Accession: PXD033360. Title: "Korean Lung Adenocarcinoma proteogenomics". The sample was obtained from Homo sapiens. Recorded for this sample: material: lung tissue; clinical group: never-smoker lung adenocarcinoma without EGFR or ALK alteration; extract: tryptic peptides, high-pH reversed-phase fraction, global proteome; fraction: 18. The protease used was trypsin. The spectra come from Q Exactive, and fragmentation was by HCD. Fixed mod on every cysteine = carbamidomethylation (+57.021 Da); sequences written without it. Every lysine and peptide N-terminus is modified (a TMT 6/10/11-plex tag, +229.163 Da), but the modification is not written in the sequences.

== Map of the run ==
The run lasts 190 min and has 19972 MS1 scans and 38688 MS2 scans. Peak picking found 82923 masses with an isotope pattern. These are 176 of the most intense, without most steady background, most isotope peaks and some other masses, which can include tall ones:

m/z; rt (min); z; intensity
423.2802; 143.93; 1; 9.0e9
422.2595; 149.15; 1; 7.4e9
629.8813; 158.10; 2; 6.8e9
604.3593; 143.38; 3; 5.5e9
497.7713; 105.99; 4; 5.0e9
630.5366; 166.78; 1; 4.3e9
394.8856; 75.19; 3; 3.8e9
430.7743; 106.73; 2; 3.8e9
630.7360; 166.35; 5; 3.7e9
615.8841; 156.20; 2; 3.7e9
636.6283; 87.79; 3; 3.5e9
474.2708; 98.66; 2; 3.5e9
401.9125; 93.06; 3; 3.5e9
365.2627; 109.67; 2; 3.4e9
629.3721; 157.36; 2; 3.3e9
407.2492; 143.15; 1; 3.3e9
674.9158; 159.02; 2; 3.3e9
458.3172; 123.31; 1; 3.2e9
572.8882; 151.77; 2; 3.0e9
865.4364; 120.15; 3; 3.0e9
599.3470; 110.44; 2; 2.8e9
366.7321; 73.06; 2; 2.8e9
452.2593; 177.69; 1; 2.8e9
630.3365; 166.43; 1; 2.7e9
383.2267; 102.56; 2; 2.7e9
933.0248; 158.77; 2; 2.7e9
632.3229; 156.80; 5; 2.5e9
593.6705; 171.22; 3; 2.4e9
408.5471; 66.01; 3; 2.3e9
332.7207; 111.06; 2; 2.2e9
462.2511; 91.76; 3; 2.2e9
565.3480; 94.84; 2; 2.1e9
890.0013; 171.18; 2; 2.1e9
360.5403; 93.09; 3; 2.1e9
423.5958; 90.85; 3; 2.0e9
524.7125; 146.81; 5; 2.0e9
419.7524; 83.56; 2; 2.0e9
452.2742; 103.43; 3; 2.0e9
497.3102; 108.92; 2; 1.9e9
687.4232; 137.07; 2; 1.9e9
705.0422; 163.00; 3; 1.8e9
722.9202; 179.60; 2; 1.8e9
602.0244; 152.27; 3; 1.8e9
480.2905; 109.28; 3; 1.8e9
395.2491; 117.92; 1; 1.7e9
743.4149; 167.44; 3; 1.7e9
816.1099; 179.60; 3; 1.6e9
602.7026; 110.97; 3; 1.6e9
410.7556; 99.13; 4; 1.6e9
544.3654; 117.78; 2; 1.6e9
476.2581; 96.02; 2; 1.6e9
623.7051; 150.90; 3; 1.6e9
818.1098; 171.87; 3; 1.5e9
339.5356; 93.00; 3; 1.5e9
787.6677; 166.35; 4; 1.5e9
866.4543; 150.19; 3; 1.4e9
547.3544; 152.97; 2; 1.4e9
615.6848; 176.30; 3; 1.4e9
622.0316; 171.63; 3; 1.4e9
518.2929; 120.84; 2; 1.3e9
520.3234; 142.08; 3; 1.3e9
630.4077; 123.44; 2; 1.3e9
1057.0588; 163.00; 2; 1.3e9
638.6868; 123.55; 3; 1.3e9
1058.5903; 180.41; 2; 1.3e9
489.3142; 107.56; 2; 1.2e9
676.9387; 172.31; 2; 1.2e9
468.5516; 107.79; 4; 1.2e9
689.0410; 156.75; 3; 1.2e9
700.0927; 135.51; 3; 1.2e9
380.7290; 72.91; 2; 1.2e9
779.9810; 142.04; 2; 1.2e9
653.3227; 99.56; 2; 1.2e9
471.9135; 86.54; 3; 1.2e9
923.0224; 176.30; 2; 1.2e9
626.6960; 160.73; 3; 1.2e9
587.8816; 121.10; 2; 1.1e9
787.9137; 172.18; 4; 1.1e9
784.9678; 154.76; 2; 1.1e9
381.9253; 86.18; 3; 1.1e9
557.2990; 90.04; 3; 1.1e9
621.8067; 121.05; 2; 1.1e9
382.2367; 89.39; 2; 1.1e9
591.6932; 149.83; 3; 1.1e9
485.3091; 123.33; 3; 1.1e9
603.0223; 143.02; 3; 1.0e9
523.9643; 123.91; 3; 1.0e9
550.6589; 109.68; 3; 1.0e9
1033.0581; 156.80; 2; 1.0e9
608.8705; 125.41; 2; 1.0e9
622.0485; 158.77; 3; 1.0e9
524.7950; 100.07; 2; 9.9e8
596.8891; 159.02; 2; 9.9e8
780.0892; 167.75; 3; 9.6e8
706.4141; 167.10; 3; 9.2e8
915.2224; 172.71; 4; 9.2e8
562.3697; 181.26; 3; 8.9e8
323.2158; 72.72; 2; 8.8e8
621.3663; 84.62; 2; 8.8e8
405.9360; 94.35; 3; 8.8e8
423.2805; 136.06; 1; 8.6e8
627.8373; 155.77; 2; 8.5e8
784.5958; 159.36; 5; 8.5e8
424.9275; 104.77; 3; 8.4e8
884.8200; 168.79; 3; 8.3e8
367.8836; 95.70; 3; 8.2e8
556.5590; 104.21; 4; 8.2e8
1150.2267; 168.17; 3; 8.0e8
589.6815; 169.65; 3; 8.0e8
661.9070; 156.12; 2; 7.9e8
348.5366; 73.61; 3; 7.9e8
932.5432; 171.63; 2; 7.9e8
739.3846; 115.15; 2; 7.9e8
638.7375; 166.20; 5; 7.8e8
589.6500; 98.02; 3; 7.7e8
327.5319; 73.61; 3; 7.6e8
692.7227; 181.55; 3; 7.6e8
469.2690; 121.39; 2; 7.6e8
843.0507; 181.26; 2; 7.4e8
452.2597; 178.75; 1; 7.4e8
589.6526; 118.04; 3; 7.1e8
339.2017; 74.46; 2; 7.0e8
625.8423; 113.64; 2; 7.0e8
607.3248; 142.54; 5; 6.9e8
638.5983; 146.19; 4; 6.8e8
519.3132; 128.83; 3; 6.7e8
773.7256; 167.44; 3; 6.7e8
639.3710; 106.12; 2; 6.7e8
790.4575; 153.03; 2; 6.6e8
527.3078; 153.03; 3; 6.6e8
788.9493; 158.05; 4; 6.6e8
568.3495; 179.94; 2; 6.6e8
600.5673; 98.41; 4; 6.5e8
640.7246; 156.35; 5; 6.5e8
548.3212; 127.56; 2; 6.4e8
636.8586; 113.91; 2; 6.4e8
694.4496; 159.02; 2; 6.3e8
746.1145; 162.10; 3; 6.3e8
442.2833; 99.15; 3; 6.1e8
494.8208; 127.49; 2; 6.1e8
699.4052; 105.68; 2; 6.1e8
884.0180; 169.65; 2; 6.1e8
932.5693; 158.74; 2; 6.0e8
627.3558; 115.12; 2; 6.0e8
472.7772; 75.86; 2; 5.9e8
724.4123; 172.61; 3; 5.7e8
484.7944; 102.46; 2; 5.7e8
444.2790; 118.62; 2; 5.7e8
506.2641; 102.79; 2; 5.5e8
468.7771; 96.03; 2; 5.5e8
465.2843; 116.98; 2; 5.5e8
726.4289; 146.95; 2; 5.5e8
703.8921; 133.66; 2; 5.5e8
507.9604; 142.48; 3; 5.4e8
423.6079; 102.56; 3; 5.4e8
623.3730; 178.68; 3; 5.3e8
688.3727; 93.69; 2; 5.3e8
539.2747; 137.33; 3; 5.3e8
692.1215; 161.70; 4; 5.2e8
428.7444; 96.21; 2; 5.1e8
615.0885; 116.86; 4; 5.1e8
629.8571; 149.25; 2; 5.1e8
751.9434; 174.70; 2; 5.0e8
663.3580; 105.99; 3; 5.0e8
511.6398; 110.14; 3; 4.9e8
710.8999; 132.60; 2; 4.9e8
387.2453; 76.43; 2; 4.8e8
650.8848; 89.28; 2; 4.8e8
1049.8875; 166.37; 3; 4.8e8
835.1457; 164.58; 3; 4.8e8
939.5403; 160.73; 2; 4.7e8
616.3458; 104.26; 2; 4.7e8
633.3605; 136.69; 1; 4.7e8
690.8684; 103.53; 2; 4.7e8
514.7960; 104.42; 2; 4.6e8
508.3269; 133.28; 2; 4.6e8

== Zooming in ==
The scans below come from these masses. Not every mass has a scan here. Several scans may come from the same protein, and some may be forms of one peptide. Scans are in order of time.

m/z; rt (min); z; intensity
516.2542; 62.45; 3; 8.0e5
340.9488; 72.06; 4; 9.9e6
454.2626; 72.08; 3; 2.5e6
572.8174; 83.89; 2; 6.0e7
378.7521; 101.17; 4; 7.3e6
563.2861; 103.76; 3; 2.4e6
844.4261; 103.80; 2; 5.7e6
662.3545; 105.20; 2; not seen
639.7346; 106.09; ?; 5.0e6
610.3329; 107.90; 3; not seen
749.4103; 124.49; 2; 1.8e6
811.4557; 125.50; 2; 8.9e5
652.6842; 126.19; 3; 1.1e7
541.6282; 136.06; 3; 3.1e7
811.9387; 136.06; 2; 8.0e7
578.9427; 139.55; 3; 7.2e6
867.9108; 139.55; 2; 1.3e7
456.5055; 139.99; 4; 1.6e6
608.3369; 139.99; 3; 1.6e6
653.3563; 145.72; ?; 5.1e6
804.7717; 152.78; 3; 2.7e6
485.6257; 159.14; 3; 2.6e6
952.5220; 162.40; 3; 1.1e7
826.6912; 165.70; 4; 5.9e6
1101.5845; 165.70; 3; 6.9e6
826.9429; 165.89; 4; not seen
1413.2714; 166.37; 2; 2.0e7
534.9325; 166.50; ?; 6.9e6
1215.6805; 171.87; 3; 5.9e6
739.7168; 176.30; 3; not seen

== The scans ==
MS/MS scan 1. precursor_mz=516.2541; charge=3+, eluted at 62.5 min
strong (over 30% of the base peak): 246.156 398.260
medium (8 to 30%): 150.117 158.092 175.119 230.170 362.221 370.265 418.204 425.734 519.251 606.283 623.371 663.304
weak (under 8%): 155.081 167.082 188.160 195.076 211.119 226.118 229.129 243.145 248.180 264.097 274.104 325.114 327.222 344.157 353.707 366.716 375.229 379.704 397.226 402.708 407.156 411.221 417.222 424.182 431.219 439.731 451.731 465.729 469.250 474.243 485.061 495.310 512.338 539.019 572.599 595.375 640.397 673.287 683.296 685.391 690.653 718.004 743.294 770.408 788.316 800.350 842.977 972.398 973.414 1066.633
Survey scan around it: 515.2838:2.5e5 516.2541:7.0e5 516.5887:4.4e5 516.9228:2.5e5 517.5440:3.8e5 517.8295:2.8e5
What each peak is:
y1: 175.12
y2: 246.16
y4: 418.20
y5: 519.25
y6: 606.28
y7: 663.30
b1: 327.22
b2: 398.26
b3: 495.31
b4: 623.37
b5: 770.41
y1-17: 158.09
y2-17: 229.13
y3-17: 344.16
a2: 370.27
a4: 595.38
PQ internal: 226.12
TGD internal: 274.10
intact tag: 230.17
Rank 1: PAPQM(ox)NGSTGDAR - secure, 99%
Source protein: Constitutive coactivator of PPAR-gamma-like protein 1 (FAM120A, Q9NZB2)

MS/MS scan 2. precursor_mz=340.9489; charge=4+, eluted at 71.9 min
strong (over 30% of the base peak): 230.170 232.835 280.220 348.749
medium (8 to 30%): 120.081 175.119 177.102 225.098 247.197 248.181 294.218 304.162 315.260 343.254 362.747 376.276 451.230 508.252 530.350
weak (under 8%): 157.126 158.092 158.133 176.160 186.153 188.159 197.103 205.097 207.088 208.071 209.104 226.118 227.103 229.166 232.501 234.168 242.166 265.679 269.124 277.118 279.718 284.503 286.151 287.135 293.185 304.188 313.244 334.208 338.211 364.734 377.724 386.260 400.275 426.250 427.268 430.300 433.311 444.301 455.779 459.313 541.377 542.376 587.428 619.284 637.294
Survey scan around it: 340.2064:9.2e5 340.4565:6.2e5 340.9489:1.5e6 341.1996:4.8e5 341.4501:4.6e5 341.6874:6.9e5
What each peak is:
y1: 175.12
y2: 304.16
y3: 451.23
y3^2: 226.12
y4: 508.25
y5: 637.29
b1: 587.43
b1^2: 294.22
b2^2: 362.75
b2^3: 242.17
b3^2: 427.27
b4^2: 455.78
b4^3: 304.19
y1-17: 158.09
y2-18: 286.15
y2-17: 287.14
y5-18: 619.28
immonium F: 120.08
intact tag: 230.17
Rank 1: KHEGFER - secure, 99%
Source protein: Spectrin alpha chain, non-erythrocytic 1 (SPTAN1, Q13813)

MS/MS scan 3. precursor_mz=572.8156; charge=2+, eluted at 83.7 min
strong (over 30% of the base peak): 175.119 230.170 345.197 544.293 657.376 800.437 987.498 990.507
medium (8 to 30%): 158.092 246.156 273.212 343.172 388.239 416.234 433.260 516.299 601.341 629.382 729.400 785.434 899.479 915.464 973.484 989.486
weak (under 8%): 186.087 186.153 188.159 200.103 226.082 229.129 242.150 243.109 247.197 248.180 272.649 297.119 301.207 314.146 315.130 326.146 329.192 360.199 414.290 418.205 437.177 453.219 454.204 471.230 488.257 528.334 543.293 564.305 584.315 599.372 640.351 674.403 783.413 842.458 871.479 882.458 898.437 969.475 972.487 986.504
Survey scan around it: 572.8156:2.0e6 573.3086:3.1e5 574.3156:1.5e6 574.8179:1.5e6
What each peak is:
y1: 175.12
y2: 246.16
y3: 360.20
y4: 488.26
y5: 601.34
y6: 729.40
y7: 800.44
b1: 345.20
b2: 416.23
b3: 544.29
b4: 657.38
b5: 785.43
b6: 899.48
y1-17: 158.09
y2-17: 229.13
y3-17: 343.17
y4-17: 471.23
y5-17: 584.32
y7-17: 783.41
b4-17: 640.35
b6-17: 882.46
a2: 388.24
a3: 516.30
a4: 629.38
a6: 871.48
precursor-17^2: 564.31
NA internal: 186.09
AQ internal: 200.10
QL internal: 242.15
QN internal: 243.11
QNA internal: 314.15
intact tag: 230.17
Rank 1: DAQLQNAR - secure, 99%
Source protein: Keratin, type I cytoskeletal 20 (KRT20, P35900) (or a close relative)

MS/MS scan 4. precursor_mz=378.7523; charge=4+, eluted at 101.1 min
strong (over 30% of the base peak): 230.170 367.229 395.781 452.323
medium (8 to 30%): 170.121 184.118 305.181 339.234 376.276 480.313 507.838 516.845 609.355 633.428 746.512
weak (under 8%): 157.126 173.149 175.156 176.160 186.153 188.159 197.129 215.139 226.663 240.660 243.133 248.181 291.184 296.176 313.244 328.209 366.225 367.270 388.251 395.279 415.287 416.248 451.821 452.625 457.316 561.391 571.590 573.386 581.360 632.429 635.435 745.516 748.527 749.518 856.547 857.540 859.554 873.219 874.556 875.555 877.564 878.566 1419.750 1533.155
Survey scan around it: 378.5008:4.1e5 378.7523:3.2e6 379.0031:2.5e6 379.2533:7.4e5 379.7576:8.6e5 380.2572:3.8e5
What each peak is:
y1: 376.28
y2^2: 367.27
y3^2: 395.78
y4^2: 452.32
y4^4: 226.66
y5^2: 516.85
y6^2: 573.39
b1: 367.23
b1^2: 184.12
b2: 480.31
b2^2: 240.66
b3: 609.36
b3^2: 305.18
y5-18^2: 507.84
b3-18^2: 296.18
a1: 339.23
a3: 581.36
LE-28 internal: 215.14
LE internal: 243.13
GK internal: 415.29
intact tag: 230.17
Rank 1: HLELGKK - secure, 99%
Source protein: DnaJ homolog subfamily C member 3 (DNAJC3, Q13217)

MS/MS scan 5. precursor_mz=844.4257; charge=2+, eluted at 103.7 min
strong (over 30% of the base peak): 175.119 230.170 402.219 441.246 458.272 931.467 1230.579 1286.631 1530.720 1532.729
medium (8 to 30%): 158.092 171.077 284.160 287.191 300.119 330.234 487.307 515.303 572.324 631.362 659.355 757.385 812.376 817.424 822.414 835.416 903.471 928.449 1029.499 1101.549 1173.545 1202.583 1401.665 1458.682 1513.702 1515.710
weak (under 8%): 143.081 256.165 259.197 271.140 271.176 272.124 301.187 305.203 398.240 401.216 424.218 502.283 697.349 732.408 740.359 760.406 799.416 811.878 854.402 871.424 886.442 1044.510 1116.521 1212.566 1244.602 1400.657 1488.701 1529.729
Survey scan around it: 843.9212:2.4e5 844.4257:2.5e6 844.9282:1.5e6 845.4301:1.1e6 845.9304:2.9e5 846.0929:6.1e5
What each peak is:
y1: 175.12
y4: 458.27
y7: 757.39
y8: 871.42
y9: 928.45
y10: 1029.50
y11: 1116.52
y12: 1173.55
y13: 1286.63
y14: 1401.67
b1: 287.19
b2: 402.22
b3: 515.30
b4: 572.32
b5: 659.36
b6: 760.41
b7: 817.42
b8: 931.47
b9: 1044.51
b10: 1101.55
b11: 1230.58
b13: 1400.66
y1-17: 158.09
y2-17: 271.18
y4-17: 441.25
y7-17: 740.36
y8-17: 854.40
b7-18: 799.42
b11-18: 1212.57
a1: 259.20
a3: 487.31
a5: 631.36
a6: 732.41
a8: 903.47
a11: 1202.58
precursor-18^2: 835.42
P(ox)G-28 internal: 143.08
P(ox)G internal: 171.08
P(ox)GL internal: 284.16
P(ox)GE internal: 300.12
intact tag: 230.17
Rank 1: GDLGSTGNP(ox)GEP(ox)GLR - favoured, 75%
Source protein: Collagen alpha-3(IV) chain (COL4A3, Q01955), if the peptide is right

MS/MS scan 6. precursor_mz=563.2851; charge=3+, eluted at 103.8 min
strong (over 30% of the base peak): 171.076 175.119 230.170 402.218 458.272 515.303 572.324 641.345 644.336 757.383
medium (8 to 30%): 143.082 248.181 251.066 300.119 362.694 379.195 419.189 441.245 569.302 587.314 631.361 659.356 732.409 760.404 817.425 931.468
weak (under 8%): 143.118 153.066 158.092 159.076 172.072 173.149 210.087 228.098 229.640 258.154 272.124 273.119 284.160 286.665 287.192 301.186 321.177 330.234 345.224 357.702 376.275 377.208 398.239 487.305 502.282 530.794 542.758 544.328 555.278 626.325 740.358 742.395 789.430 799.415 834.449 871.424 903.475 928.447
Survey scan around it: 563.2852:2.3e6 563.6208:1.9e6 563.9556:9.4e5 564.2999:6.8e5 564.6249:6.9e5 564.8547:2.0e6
What each peak is:
y1: 175.12
y3: 345.22
y4: 458.27
y4^2: 229.64
y5: 587.31
y6: 644.34
y7: 757.38
y7^2: 379.20
y8: 871.42
y9: 928.45
b1: 287.19
b2: 402.22
b3: 515.30
b4: 572.32
b5: 659.36
b6: 760.40
b7: 817.43
b8: 931.47
y1-17: 158.09
y4-17: 441.25
y5-18: 569.30
y6-18: 626.33
y7-17: 740.36
b5-18: 641.35
b6-18: 742.40
b7-18: 799.42
a3: 487.31
a4: 544.33
a5: 631.36
a6: 732.41
a7: 789.43
a8: 903.48
P(ox)G-28 internal: 143.08
TG internal: 159.08
P(ox)G internal: 171.08
GN internal: 172.07
NP(ox) internal: 228.10
TGN internal: 273.12
P(ox)GL internal: 284.16
P(ox)GE internal: 300.12
intact tag: 230.17
Rank 1: GDLGSTGNP(ox)GEP(ox)GLR - probable, 90%
Source protein: Collagen alpha-3(IV) chain (COL4A3, Q01955)

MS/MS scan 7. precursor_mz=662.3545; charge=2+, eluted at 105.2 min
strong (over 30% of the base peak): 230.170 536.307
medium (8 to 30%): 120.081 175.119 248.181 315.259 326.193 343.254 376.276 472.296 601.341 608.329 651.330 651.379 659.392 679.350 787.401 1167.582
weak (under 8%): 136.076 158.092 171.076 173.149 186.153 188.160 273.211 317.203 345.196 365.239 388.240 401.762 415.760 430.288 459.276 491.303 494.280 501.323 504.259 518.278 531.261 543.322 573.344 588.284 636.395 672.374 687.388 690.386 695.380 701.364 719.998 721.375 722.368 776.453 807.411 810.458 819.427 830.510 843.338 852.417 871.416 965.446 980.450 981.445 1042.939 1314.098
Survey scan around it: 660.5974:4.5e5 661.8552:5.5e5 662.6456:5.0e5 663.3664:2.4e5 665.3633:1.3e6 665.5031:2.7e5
What each peak is:
y1: 376.28
y2: 536.31
y3: 651.33
y4: 722.37
y6: 980.45
b1: 343.25
b2: 472.30
b3: 601.34
b4: 672.37
b5: 787.40
a1: 315.26
a3: 573.34
intact tag: 230.17
Rank 1: IEEADCK at M+1 - secure, 99%
Source protein: Complement component C6 (C6, P13671)

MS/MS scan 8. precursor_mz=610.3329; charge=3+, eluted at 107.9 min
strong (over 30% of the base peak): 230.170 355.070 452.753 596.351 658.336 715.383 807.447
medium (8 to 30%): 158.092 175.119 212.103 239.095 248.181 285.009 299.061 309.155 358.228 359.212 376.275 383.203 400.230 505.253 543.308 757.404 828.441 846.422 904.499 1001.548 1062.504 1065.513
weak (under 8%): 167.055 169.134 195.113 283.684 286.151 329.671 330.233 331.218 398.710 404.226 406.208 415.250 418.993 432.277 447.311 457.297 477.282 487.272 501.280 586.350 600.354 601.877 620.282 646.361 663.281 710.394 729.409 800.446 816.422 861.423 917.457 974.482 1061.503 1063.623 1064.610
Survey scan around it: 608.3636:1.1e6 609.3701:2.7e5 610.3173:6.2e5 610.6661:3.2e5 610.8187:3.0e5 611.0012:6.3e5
What each peak is:
y1: 175.12
y3: 400.23
y5: 596.35
y6: 710.39
y7: 807.45
y7^2: 404.23
y8: 904.50
y8^2: 452.75
y9: 1001.55
y9^2: 501.28
b1: 358.23
b2: 415.25
b3: 543.31
b4: 658.34
b5: 757.40
b6: 828.44
y1-17: 158.09
y2-17: 286.15
y3-17: 383.20
a1: 330.23
a5: 729.41
a6: 800.45
PP internal: 195.11
PN internal: 212.10
PPN internal: 309.16
PPPN internal: 406.21
intact tag: 230.17
Rank 1: QGQDVAPPPNPVPQR - secure, 99%
Source protein: Isoform 2 of Microtubule-associated protein RP/EB family member 3 (MAPRE3, Q9UPY8-2)

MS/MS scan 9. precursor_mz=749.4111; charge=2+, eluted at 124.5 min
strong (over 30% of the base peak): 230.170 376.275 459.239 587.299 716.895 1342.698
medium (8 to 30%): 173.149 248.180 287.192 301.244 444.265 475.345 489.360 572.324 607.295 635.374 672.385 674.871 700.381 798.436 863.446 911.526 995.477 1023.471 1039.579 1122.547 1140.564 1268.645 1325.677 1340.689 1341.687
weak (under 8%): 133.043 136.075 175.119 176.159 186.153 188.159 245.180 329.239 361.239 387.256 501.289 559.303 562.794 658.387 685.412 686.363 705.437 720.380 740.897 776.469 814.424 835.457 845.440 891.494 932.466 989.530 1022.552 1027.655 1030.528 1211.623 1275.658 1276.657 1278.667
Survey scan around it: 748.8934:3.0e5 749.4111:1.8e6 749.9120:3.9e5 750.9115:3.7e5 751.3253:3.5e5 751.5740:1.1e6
What each peak is:
y1: 376.28
y2: 475.35
y3: 635.37
y4: 798.44
y5: 911.53
y6: 1039.58
y8: 1211.62
b1: 287.19
b3: 459.24
b4: 587.30
b5: 700.38
b6: 863.45
b7: 1023.47
b8: 1122.55
y6-17: 1022.55
b6-18: 845.44
a4: 559.30
a5: 672.39
a7: 995.48
precursor-17^2: 740.90
immonium C(cam): 133.04
immonium Y: 136.08
intact tag: 230.17
Rank 1: GGN(deam)QLYCVK - secure, 98%
Source protein: Complement component C6 (C6, P13671)

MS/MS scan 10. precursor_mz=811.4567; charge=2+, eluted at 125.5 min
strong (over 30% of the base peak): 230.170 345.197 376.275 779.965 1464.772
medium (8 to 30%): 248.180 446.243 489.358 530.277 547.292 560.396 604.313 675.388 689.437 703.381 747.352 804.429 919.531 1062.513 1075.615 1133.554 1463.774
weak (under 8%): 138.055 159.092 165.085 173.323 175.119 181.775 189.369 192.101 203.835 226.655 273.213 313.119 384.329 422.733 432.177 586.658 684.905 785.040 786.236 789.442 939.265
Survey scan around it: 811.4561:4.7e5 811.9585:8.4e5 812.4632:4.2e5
What each peak is:
y1: 376.28
y2: 489.36
y3: 560.40
y4: 689.44
y6: 919.53
y8: 1075.62
b1: 345.20
b2: 446.24
b3: 547.29
b4: 604.31
b5: 703.38
b6: 804.43
b8: 1062.51
b9: 1133.55
a5: 675.39
intact tag: 230.17
Rank 1: N(deam)TTGVTEEALK - secure, 99%
Source protein: Spectrin alpha chain, non-erythrocytic 1 (SPTAN1, Q13813)

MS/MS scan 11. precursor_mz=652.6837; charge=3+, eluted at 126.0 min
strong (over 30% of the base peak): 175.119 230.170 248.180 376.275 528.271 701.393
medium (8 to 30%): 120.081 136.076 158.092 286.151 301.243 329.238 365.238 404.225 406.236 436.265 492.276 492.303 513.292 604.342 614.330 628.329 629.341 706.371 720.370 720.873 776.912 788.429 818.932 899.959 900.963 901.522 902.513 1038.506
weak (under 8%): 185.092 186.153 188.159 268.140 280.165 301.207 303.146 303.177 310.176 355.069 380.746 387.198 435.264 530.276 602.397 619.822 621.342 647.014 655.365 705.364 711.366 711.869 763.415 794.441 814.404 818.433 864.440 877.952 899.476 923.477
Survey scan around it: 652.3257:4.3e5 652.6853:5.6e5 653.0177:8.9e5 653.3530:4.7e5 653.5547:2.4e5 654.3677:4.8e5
What each peak is:
y1: 175.12
y2: 303.18
y3: 404.23
y5: 604.34
y6: 701.39
y7: 788.43
y13^2: 814.40
b1: 329.24
b2: 492.30
b3: 655.37
b4^2: 406.24
b6^2: 528.27
b8^2: 628.33
b10^2: 720.37
b11^2: 776.91
y1-17: 158.09
y2-17: 286.15
y3-17: 387.20
b4-17: 794.44
b5-17: 923.48
b6-17: 1038.51
b8-17^2: 619.82
b10-18^2: 711.37
b12-18^2: 818.43
b12-17^2: 818.93
a1: 301.24
precursor-17^3: 647.01
SP internal: 185.09
immonium Y: 136.08
intact tag: 230.17
b10-18^2 isotope: 711.87
b10^2 isotope: 720.87
Rank 1: VYYREDLSPSITQR - secure, 99%
Source protein: Nidogen-1 (NID1, P14543)

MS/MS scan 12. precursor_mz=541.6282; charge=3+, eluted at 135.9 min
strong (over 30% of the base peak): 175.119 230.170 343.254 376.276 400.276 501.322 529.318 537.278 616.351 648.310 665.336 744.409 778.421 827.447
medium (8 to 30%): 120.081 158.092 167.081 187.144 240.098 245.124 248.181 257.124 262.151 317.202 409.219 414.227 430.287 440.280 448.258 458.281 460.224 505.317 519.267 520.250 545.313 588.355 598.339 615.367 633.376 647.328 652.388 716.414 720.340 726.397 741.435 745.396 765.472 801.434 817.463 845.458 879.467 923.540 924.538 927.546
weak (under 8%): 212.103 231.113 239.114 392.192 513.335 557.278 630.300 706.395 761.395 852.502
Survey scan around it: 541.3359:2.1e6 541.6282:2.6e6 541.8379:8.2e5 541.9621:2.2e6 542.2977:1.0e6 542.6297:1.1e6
What each peak is:
y1: 175.12
y2: 262.15
y3: 409.22
y4: 537.28
y5: 665.34
y6: 778.42
y7: 879.47
b1: 343.25
b2: 400.28
b3: 529.32
b4: 616.35
b5: 744.41
b6: 845.46
y1-17: 158.09
y2-17: 245.12
y3-17: 392.19
y4-18: 519.27
y4-17: 520.25
y5-18: 647.33
y5-17: 648.31
y6-17: 761.40
b4-18: 598.34
b5-18: 726.40
b6-18: 827.45
a3: 501.32
a4: 588.36
a5: 716.41
a6: 817.46
QQ internal: 257.12
immonium F: 120.08
intact tag: 230.17
Rank 1: LGESQTLQQFSR - secure, 99%
Source protein: Spectrin alpha chain, non-erythrocytic 1 (SPTAN1, Q13813)

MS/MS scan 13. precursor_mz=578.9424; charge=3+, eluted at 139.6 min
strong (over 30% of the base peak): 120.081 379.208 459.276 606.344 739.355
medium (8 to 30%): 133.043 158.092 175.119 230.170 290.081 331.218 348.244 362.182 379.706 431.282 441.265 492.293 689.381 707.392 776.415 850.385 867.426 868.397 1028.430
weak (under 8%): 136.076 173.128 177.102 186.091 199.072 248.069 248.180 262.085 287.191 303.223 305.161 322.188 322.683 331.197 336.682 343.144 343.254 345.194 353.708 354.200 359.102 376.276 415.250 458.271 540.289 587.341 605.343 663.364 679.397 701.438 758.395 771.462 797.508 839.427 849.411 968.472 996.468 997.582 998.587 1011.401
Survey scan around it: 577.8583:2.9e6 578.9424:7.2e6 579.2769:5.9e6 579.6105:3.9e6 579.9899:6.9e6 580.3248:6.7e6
What each peak is:
y1: 175.12
y2: 322.19
y3: 379.21
y4: 492.29
y6: 739.36
y7: 868.40
y8: 1028.43
b1: 331.22
b2: 459.28
b3: 606.34
b4: 707.39
b5: 867.43
b6: 996.47
y1-17: 158.09
y2-17: 305.16
y3-17: 362.18
y8-17: 1011.40
b2-18: 441.27
b4-18: 689.38
b5-18: 849.41
a1: 303.22
a2: 431.28
a4: 679.40
a5: 839.43
a6: 968.47
CS internal: 248.07
TC internal: 262.09
CE internal: 290.08
immonium F: 120.08
immonium C(cam): 133.04
intact tag: 230.17
Rank 1: TQFTCECSIGFR - secure, 99%
Source protein: Nidogen-1 (NID1, P14543)

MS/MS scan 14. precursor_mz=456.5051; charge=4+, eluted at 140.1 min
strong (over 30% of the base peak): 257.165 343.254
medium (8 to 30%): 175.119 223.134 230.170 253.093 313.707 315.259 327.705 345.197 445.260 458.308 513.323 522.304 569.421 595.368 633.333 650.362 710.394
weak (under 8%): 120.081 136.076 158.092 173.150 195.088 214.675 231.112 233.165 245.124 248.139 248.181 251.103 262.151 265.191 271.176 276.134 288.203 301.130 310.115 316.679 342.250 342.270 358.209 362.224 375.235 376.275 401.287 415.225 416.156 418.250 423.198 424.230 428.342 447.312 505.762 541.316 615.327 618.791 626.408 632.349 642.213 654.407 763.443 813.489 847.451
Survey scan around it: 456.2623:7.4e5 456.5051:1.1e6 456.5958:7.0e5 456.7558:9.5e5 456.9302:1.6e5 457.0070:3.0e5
What each peak is:
y1: 175.12
y2: 288.20
y3: 401.29
y4: 458.31
y5: 595.37
y6: 710.39
y7: 847.45
y7^2: 424.23
y8^2: 505.76
b1: 343.25
b3: 569.42
b5: 813.49
y1-17: 158.09
y2-17: 271.18
y7-18^2: 415.23
y10-18^2: 618.79
a1: 315.26
a2: 428.34
DHG internal: 310.12
DYH internal: 416.16
DHGL internal: 423.20
immonium Y: 136.08
intact tag: 230.17
Rank 1: IILEDYHDHGLLR - secure, 99%
Source protein: Triggering receptor expressed on myeloid cells 1 (TREM1, Q9NP99)

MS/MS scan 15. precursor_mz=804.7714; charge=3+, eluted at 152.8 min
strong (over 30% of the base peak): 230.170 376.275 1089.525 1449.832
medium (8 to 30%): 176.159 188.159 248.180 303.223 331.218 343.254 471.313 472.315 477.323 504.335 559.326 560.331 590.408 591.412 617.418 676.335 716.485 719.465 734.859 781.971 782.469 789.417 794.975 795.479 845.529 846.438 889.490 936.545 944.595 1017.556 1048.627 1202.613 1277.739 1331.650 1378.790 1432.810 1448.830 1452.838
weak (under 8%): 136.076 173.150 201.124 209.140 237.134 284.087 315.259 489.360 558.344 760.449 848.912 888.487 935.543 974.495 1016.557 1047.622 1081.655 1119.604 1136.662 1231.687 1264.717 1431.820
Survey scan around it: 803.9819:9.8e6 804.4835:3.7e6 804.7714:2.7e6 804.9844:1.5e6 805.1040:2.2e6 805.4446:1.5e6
What each peak is:
y1: 376.28
y2: 504.34
y3: 617.42
y4: 716.49
y5: 845.53
y6: 944.60
y7: 1081.66
b1: 331.22
b4: 676.34
b5: 789.42
b6: 846.44
b7: 974.50
b8: 1089.53
b9: 1202.61
b10: 1331.65
b11^2: 734.86
b13^2: 848.91
a1: 303.22
intact tag: 230.17
Rank 1: TSEELGQDLEHVEVLQK - secure, 99%
Source protein: Spectrin alpha chain, non-erythrocytic 1 (SPTAN1, Q13813)

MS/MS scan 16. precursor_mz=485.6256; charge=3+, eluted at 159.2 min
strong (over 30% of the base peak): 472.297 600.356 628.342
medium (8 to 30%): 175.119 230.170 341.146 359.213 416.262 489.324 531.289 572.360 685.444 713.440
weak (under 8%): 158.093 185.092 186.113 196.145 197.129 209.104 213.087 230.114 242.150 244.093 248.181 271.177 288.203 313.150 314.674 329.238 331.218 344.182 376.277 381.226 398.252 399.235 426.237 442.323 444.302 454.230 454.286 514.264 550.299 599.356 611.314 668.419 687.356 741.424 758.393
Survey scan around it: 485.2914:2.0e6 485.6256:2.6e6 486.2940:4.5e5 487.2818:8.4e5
What each peak is:
y1: 175.12
y2: 288.20
y3: 416.26
y4: 531.29
y5: 628.34
y5^2: 314.67
y6: 741.42
b1: 359.21
b2: 472.30
b3: 600.36
b4: 713.44
y1-17: 158.09
y2-17: 271.18
y3-18: 398.25
y3-17: 399.24
y4-17: 514.26
y5-17: 611.31
b2-18: 454.29
a1: 331.22
a2: 444.30
a3: 572.36
a4: 685.44
PD-28 internal: 185.09
PD internal: 213.09
LQ internal: 242.15
DQ internal: 244.09
PDQ internal: 341.15
IPDQ internal: 454.23
intact tag: 230.17
Rank 1: ELQLIPDQLR at M+1 - secure, 99%
Source protein: Nuclear pore complex protein Nup88 (NUP88, Q99567)

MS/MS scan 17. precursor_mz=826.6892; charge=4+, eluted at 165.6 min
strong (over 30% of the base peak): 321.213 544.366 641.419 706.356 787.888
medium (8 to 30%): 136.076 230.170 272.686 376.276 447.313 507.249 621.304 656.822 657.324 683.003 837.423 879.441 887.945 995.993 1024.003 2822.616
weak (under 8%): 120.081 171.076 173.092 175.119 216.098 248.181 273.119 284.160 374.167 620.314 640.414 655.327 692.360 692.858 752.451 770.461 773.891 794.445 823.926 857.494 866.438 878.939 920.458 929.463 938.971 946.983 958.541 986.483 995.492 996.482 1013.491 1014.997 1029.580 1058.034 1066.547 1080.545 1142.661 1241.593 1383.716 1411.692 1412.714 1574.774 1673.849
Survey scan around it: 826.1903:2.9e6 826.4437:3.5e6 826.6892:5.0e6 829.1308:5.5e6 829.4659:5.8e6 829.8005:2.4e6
What each peak is:
y1: 376.28
y2: 447.31
y3: 544.37
y3^2: 272.69
y4: 641.42
y4^2: 321.21
y5: 770.46
y6: 857.49
y7: 958.54
y8: 1029.58
y9: 1142.66
b3: 655.33
b6: 1013.49
b6^2: 507.25
b8: 1241.59
b8^2: 621.30
b9^2: 656.82
b10^2: 706.36
b11: 1574.77
b11^2: 787.89
b12: 1673.85
b12^2: 837.42
b13^2: 887.95
b15^2: 995.49
b16^2: 1024.00
b17^2: 1080.55
y5-18: 752.45
b13-18^2: 878.94
b13-17^2: 879.44
b14-18^2: 929.46
b15-18^2: 986.48
b16-18^2: 1015.00
AT internal: 173.09
TN internal: 216.10
TNG internal: 273.12
TTNG internal: 374.17
immonium F: 120.08
immonium Y: 136.08
intact tag: 230.17
b9^2 isotope: 657.32
b15^2 isotope: 995.99
Rank 1: FYDRSDIDAVYVTTNGIIATSEPPAK at M+2 - secure, 99%
Source protein: Nidogen-1 (NID1, P14543)

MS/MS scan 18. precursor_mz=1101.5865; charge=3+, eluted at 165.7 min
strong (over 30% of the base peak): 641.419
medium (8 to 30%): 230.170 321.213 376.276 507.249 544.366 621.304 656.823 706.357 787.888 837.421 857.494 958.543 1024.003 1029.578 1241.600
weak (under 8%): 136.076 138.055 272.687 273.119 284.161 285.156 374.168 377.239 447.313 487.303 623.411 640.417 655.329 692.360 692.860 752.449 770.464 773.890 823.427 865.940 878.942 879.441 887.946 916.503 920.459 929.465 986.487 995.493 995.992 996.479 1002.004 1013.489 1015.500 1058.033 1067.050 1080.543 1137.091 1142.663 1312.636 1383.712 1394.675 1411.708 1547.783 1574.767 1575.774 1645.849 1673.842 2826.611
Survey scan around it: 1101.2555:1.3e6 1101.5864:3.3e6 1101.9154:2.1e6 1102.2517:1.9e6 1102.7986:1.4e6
What each peak is:
y1: 376.28
y2: 447.31
y3: 544.37
y3^2: 272.69
y4: 641.42
y4^2: 321.21
y5: 770.46
y6: 857.49
y7: 958.54
y8: 1029.58
y9: 1142.66
b1: 377.24
b3: 655.33
b6: 1013.49
b6^2: 507.25
b8: 1241.60
b8^2: 621.30
b9: 1312.64
b9^2: 656.82
b10: 1411.71
b10^2: 706.36
b11: 1574.77
b11^2: 787.89
b12: 1673.84
b12^2: 837.42
b13^2: 887.95
b15^2: 995.49
b16^2: 1024.00
b17^2: 1080.54
b18^2: 1137.09
y4-18: 623.41
y5-18: 752.45
b10-17: 1394.68
b13-18^2: 878.94
b13-17^2: 879.44
b14-18^2: 929.47
b15-18^2: 986.49
a10: 1383.71
a12: 1645.85
TNG internal: 273.12
NGI internal: 285.16
TTNG internal: 374.17
immonium Y: 136.08
intact tag: 230.17
b15^2 isotope: 995.99
b11 isotope: 1575.77
Rank 1: FYDRSDIDAVYVTTNGIIATSEPPAK at M+1 - secure, 99%
Source protein: Nidogen-1 (NID1, P14543)

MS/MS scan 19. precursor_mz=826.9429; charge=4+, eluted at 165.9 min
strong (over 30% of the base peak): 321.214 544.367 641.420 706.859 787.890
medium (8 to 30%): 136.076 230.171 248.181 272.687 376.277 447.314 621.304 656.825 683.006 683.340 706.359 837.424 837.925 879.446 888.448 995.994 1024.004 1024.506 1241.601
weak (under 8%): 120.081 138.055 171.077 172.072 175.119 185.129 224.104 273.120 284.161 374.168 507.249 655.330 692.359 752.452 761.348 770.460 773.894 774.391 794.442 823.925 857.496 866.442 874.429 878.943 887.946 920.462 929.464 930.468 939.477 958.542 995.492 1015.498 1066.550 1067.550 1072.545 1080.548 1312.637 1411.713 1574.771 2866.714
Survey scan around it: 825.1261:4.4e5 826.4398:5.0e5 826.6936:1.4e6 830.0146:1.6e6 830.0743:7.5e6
What each peak is:
y1: 376.28
y2: 447.31
y3: 544.37
y3^2: 272.69
y4: 641.42
y4^2: 321.21
y5: 770.46
y6: 857.50
y7: 958.54
b3: 655.33
b6^2: 507.25
b8: 1241.60
b8^2: 621.30
b9: 1312.64
b9^2: 656.83
b10: 1411.71
b10^2: 706.36
b11: 1574.77
b11^2: 787.89
b12^2: 837.42
b13^2: 887.95
b15^2: 995.49
b16^2: 1024.00
b17^2: 1080.55
y5-18: 752.45
b13-18^2: 878.94
b14-18^2: 929.46
b16-17^2: 1015.50
NG internal: 172.07
IA internal: 185.13
TNG internal: 273.12
TTNG internal: 374.17
immonium F: 120.08
immonium Y: 136.08
intact tag: 230.17
b10^2 isotope: 706.86
b12^2 isotope: 837.93
b13-18^2 isotope: 879.45
b13^2 isotope: 888.45
b15^2 isotope: 995.99
b16^2 isotope: 1024.51
Rank 1: FYDRSDIDAVYVTTNGIIATSEPPAK at M+3 - secure, 99%
Source protein: Nidogen-1 (NID1, P14543)

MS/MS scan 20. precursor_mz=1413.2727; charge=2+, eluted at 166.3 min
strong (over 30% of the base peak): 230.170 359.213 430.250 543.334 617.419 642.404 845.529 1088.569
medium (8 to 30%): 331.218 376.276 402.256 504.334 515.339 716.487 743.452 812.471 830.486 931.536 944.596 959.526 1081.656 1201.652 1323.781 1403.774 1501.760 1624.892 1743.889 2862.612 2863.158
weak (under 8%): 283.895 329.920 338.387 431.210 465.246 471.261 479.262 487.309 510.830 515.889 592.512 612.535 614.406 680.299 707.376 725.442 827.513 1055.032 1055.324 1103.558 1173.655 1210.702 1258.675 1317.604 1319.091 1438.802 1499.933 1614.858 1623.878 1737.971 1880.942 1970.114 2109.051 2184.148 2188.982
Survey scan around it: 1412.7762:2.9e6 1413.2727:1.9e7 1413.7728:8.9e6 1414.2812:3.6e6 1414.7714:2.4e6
What each peak is:
y1: 376.28
y2: 504.33
y3: 617.42
y4: 716.49
y5: 845.53
y6: 944.60
y7: 1081.66
y8: 1210.70
y9: 1323.78
y10: 1438.80
y12: 1623.88
b1: 359.21
b2: 430.25
b3: 543.33
b4: 642.40
b5: 743.45
b6: 830.49
b7: 959.53
b8: 1088.57
b9: 1201.65
b10: 1258.68
b12: 1501.76
b14: 1743.89
b15: 1880.94
b17: 2109.05
b17^2: 1055.03
y2-17: 487.31
y5-18: 827.51
b5-18: 725.44
b6-18: 812.47
a1: 331.22
a2: 402.26
a3: 515.34
a4: 614.41
a7: 931.54
a9: 1173.66
precursor-18^2: 1403.77
HVEV internal: 465.25
LEHV internal: 479.26
intact tag: 230.17
y12 isotope: 1624.89
Rank 1: EAIVTSEELGQDLEHVEVLQK at M+1 - secure, 99%
Source protein: Spectrin alpha chain, non-erythrocytic 1 (SPTAN1, Q13813)

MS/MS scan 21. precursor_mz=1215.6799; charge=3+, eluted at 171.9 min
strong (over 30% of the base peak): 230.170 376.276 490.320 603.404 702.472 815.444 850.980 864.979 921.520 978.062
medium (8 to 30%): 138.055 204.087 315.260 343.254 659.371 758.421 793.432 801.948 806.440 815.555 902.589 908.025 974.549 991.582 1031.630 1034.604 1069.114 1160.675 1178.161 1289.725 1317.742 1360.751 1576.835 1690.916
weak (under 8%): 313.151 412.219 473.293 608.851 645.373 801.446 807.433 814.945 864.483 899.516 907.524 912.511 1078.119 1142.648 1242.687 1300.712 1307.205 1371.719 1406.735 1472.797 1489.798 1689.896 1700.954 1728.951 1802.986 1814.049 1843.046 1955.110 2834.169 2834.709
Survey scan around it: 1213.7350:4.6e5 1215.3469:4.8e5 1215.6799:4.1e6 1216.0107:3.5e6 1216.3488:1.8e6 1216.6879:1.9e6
What each peak is:
y1: 376.28
y2: 490.32
y3: 603.40
y4: 702.47
y5: 815.56
y6: 902.59
y7: 1031.63
y8: 1160.68
y9: 1289.73
y10: 1360.75
y11: 1489.80
y12: 1576.84
y14: 1802.99
b1: 343.25
b6: 991.58
b8^2: 608.85
b9: 1317.74
b9^2: 659.37
b11^2: 758.42
b12^2: 815.44
b13: 1728.95
b13^2: 864.98
b14^2: 921.52
b15: 1955.11
b15^2: 978.06
b16^2: 1034.60
b17^2: 1078.12
b18^2: 1142.65
b19^2: 1178.16
b20^2: 1242.69
b21^2: 1307.21
b22^2: 1371.72
y2-17: 473.29
b6-17: 974.55
b9-17: 1300.71
b12-18^2: 806.44
b14-18^2: 912.51
b17-18^2: 1069.11
b23-17^2: 1406.74
a1: 315.26
a13: 1700.95
PTN internal: 313.15
PTNV internal: 412.22
intact tag: 230.17
Rank 1: IYSLREPQTPTNVIILSEAEEESLVLNK at M+1 - secure, 99%
Source protein: Nuclear pore complex protein Nup88 (NUP88, Q99567)

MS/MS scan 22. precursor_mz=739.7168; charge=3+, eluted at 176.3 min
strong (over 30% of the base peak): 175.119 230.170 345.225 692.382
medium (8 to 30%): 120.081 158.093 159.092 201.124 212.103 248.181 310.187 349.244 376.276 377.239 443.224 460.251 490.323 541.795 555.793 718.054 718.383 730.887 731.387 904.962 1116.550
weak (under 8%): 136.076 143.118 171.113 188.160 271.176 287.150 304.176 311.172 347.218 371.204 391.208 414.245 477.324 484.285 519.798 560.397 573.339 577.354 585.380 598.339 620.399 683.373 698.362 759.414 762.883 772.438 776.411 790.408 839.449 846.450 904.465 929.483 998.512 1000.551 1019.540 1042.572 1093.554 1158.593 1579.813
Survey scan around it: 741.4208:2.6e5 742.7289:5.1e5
What each peak is:
y1: 175.12
y3: 345.23
y4: 460.25
y5: 573.34
y6: 759.41
y7: 846.45
y12^2: 762.88
b1: 377.24
b2: 490.32
b3: 577.35
b4: 692.38
b5: 839.45
b7^2: 555.79
y1-17: 158.09
y2-17: 271.18
y4-17: 443.22
y8-64: 929.48
y9-64: 1042.57
y12-64^2: 730.89
b7-17: 1093.55
b11-64: 1579.81
a1: 349.24
precursor-64^3: 718.05
GI-28 internal: 143.12
GI internal: 171.11
LS internal: 201.12
FR internal: 304.18
immonium F: 120.08
immonium W: 159.09
intact tag: 230.17
precursor-64^3 isotope: 718.38
y12-64^2 isotope: 731.39
Rank 1: FLSDFRDLM(ox)SWIN(deam)GIR at M+1 - probable, 90%
Source protein: Spectrin alpha chain, non-erythrocytic 1 (SPTAN1, Q13813)

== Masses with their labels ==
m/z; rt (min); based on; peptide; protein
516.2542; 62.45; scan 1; PAPQM(ox)NGSTGDAR; FAM120A
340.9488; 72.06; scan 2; KHEGFER; SPTAN1
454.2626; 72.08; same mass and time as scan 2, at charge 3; KHEGFER; SPTAN1
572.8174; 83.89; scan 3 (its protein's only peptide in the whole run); DAQLQNAR; KRT20 (or a close relative) (rests on one peptide)
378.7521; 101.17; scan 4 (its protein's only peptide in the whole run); HLELGKK; DNAJC3 (rests on one peptide)
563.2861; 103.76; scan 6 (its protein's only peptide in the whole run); GDLGSTGNP(ox)GEP(ox)GLR; COL4A3 (rests on one peptide)
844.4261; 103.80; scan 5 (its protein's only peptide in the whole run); GDLGSTGNP(ox)GEP(ox)GLR (uncertain); COL4A3, if the peptide is right (rests on one peptide)
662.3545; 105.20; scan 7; IEEADCK at M+1; C6
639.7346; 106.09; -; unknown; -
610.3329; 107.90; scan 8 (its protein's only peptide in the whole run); QGQDVAPPPNPVPQR; MAPRE3 (rests on one peptide)
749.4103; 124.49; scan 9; GGN(deam)QLYCVK; C6
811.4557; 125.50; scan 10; N(deam)TTGVTEEALK; SPTAN1
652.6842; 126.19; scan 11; VYYREDLSPSITQR; NID1
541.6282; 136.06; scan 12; LGESQTLQQFSR; SPTAN1
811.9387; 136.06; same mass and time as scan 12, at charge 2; LGESQTLQQFSR; SPTAN1
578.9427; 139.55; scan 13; TQFTCECSIGFR; NID1
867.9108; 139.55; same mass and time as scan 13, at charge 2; TQFTCECSIGFR; NID1
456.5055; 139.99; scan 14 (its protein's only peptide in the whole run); IILEDYHDHGLLR; TREM1 (rests on one peptide)
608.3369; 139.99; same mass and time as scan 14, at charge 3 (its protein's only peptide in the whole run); IILEDYHDHGLLR; TREM1 (rests on one peptide)
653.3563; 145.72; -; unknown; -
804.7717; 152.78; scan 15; TSEELGQDLEHVEVLQK; SPTAN1
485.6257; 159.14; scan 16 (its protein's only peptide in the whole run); ELQLIPDQLR at M+1; NUP88 (rests on one peptide)
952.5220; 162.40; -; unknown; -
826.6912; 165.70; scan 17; FYDRSDIDAVYVTTNGIIATSEPPAK at M+2; NID1
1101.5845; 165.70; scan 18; FYDRSDIDAVYVTTNGIIATSEPPAK at M+1; NID1
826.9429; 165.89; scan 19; FYDRSDIDAVYVTTNGIIATSEPPAK at M+3; NID1
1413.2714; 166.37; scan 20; EAIVTSEELGQDLEHVEVLQK at M+1; SPTAN1
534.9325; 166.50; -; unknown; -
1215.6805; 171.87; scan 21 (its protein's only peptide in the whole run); IYSLREPQTPTNVIILSEAEEESLVLNK at M+1; NUP88 (rests on one peptide)
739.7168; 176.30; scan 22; FLSDFRDLM(ox)SWIN(deam)GIR at M+1; SPTAN1

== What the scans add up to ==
- Scans 2, 10, 12, 15, 20 and 22: 6 peptides of Spectrin alpha chain, non-erythrocytic 1 (SPTAN1, Q13813). These scans cover residues 169-189, 1274-1280, 1344-1359, 1547-1558 and 2316-2326 of its 2472 residues.
- Scans 7 and 9: 2 peptides of Complement component C6 (C6, P13671). These scans cover residues 135-141 and 891-899 of its 934 residues.
- Scans 11, 13, 17, 18 and 19: 3 peptides of Nidogen-1 (NID1, P14543). These scans cover residues 65-90, 120-133 and 691-702 of its 1247 residues.
- Scans 16 and 21: 2 peptides of Nuclear pore complex protein Nup88 (NUP88, Q99567). These scans cover residues 199-226 and 664-673 of its 741 residues.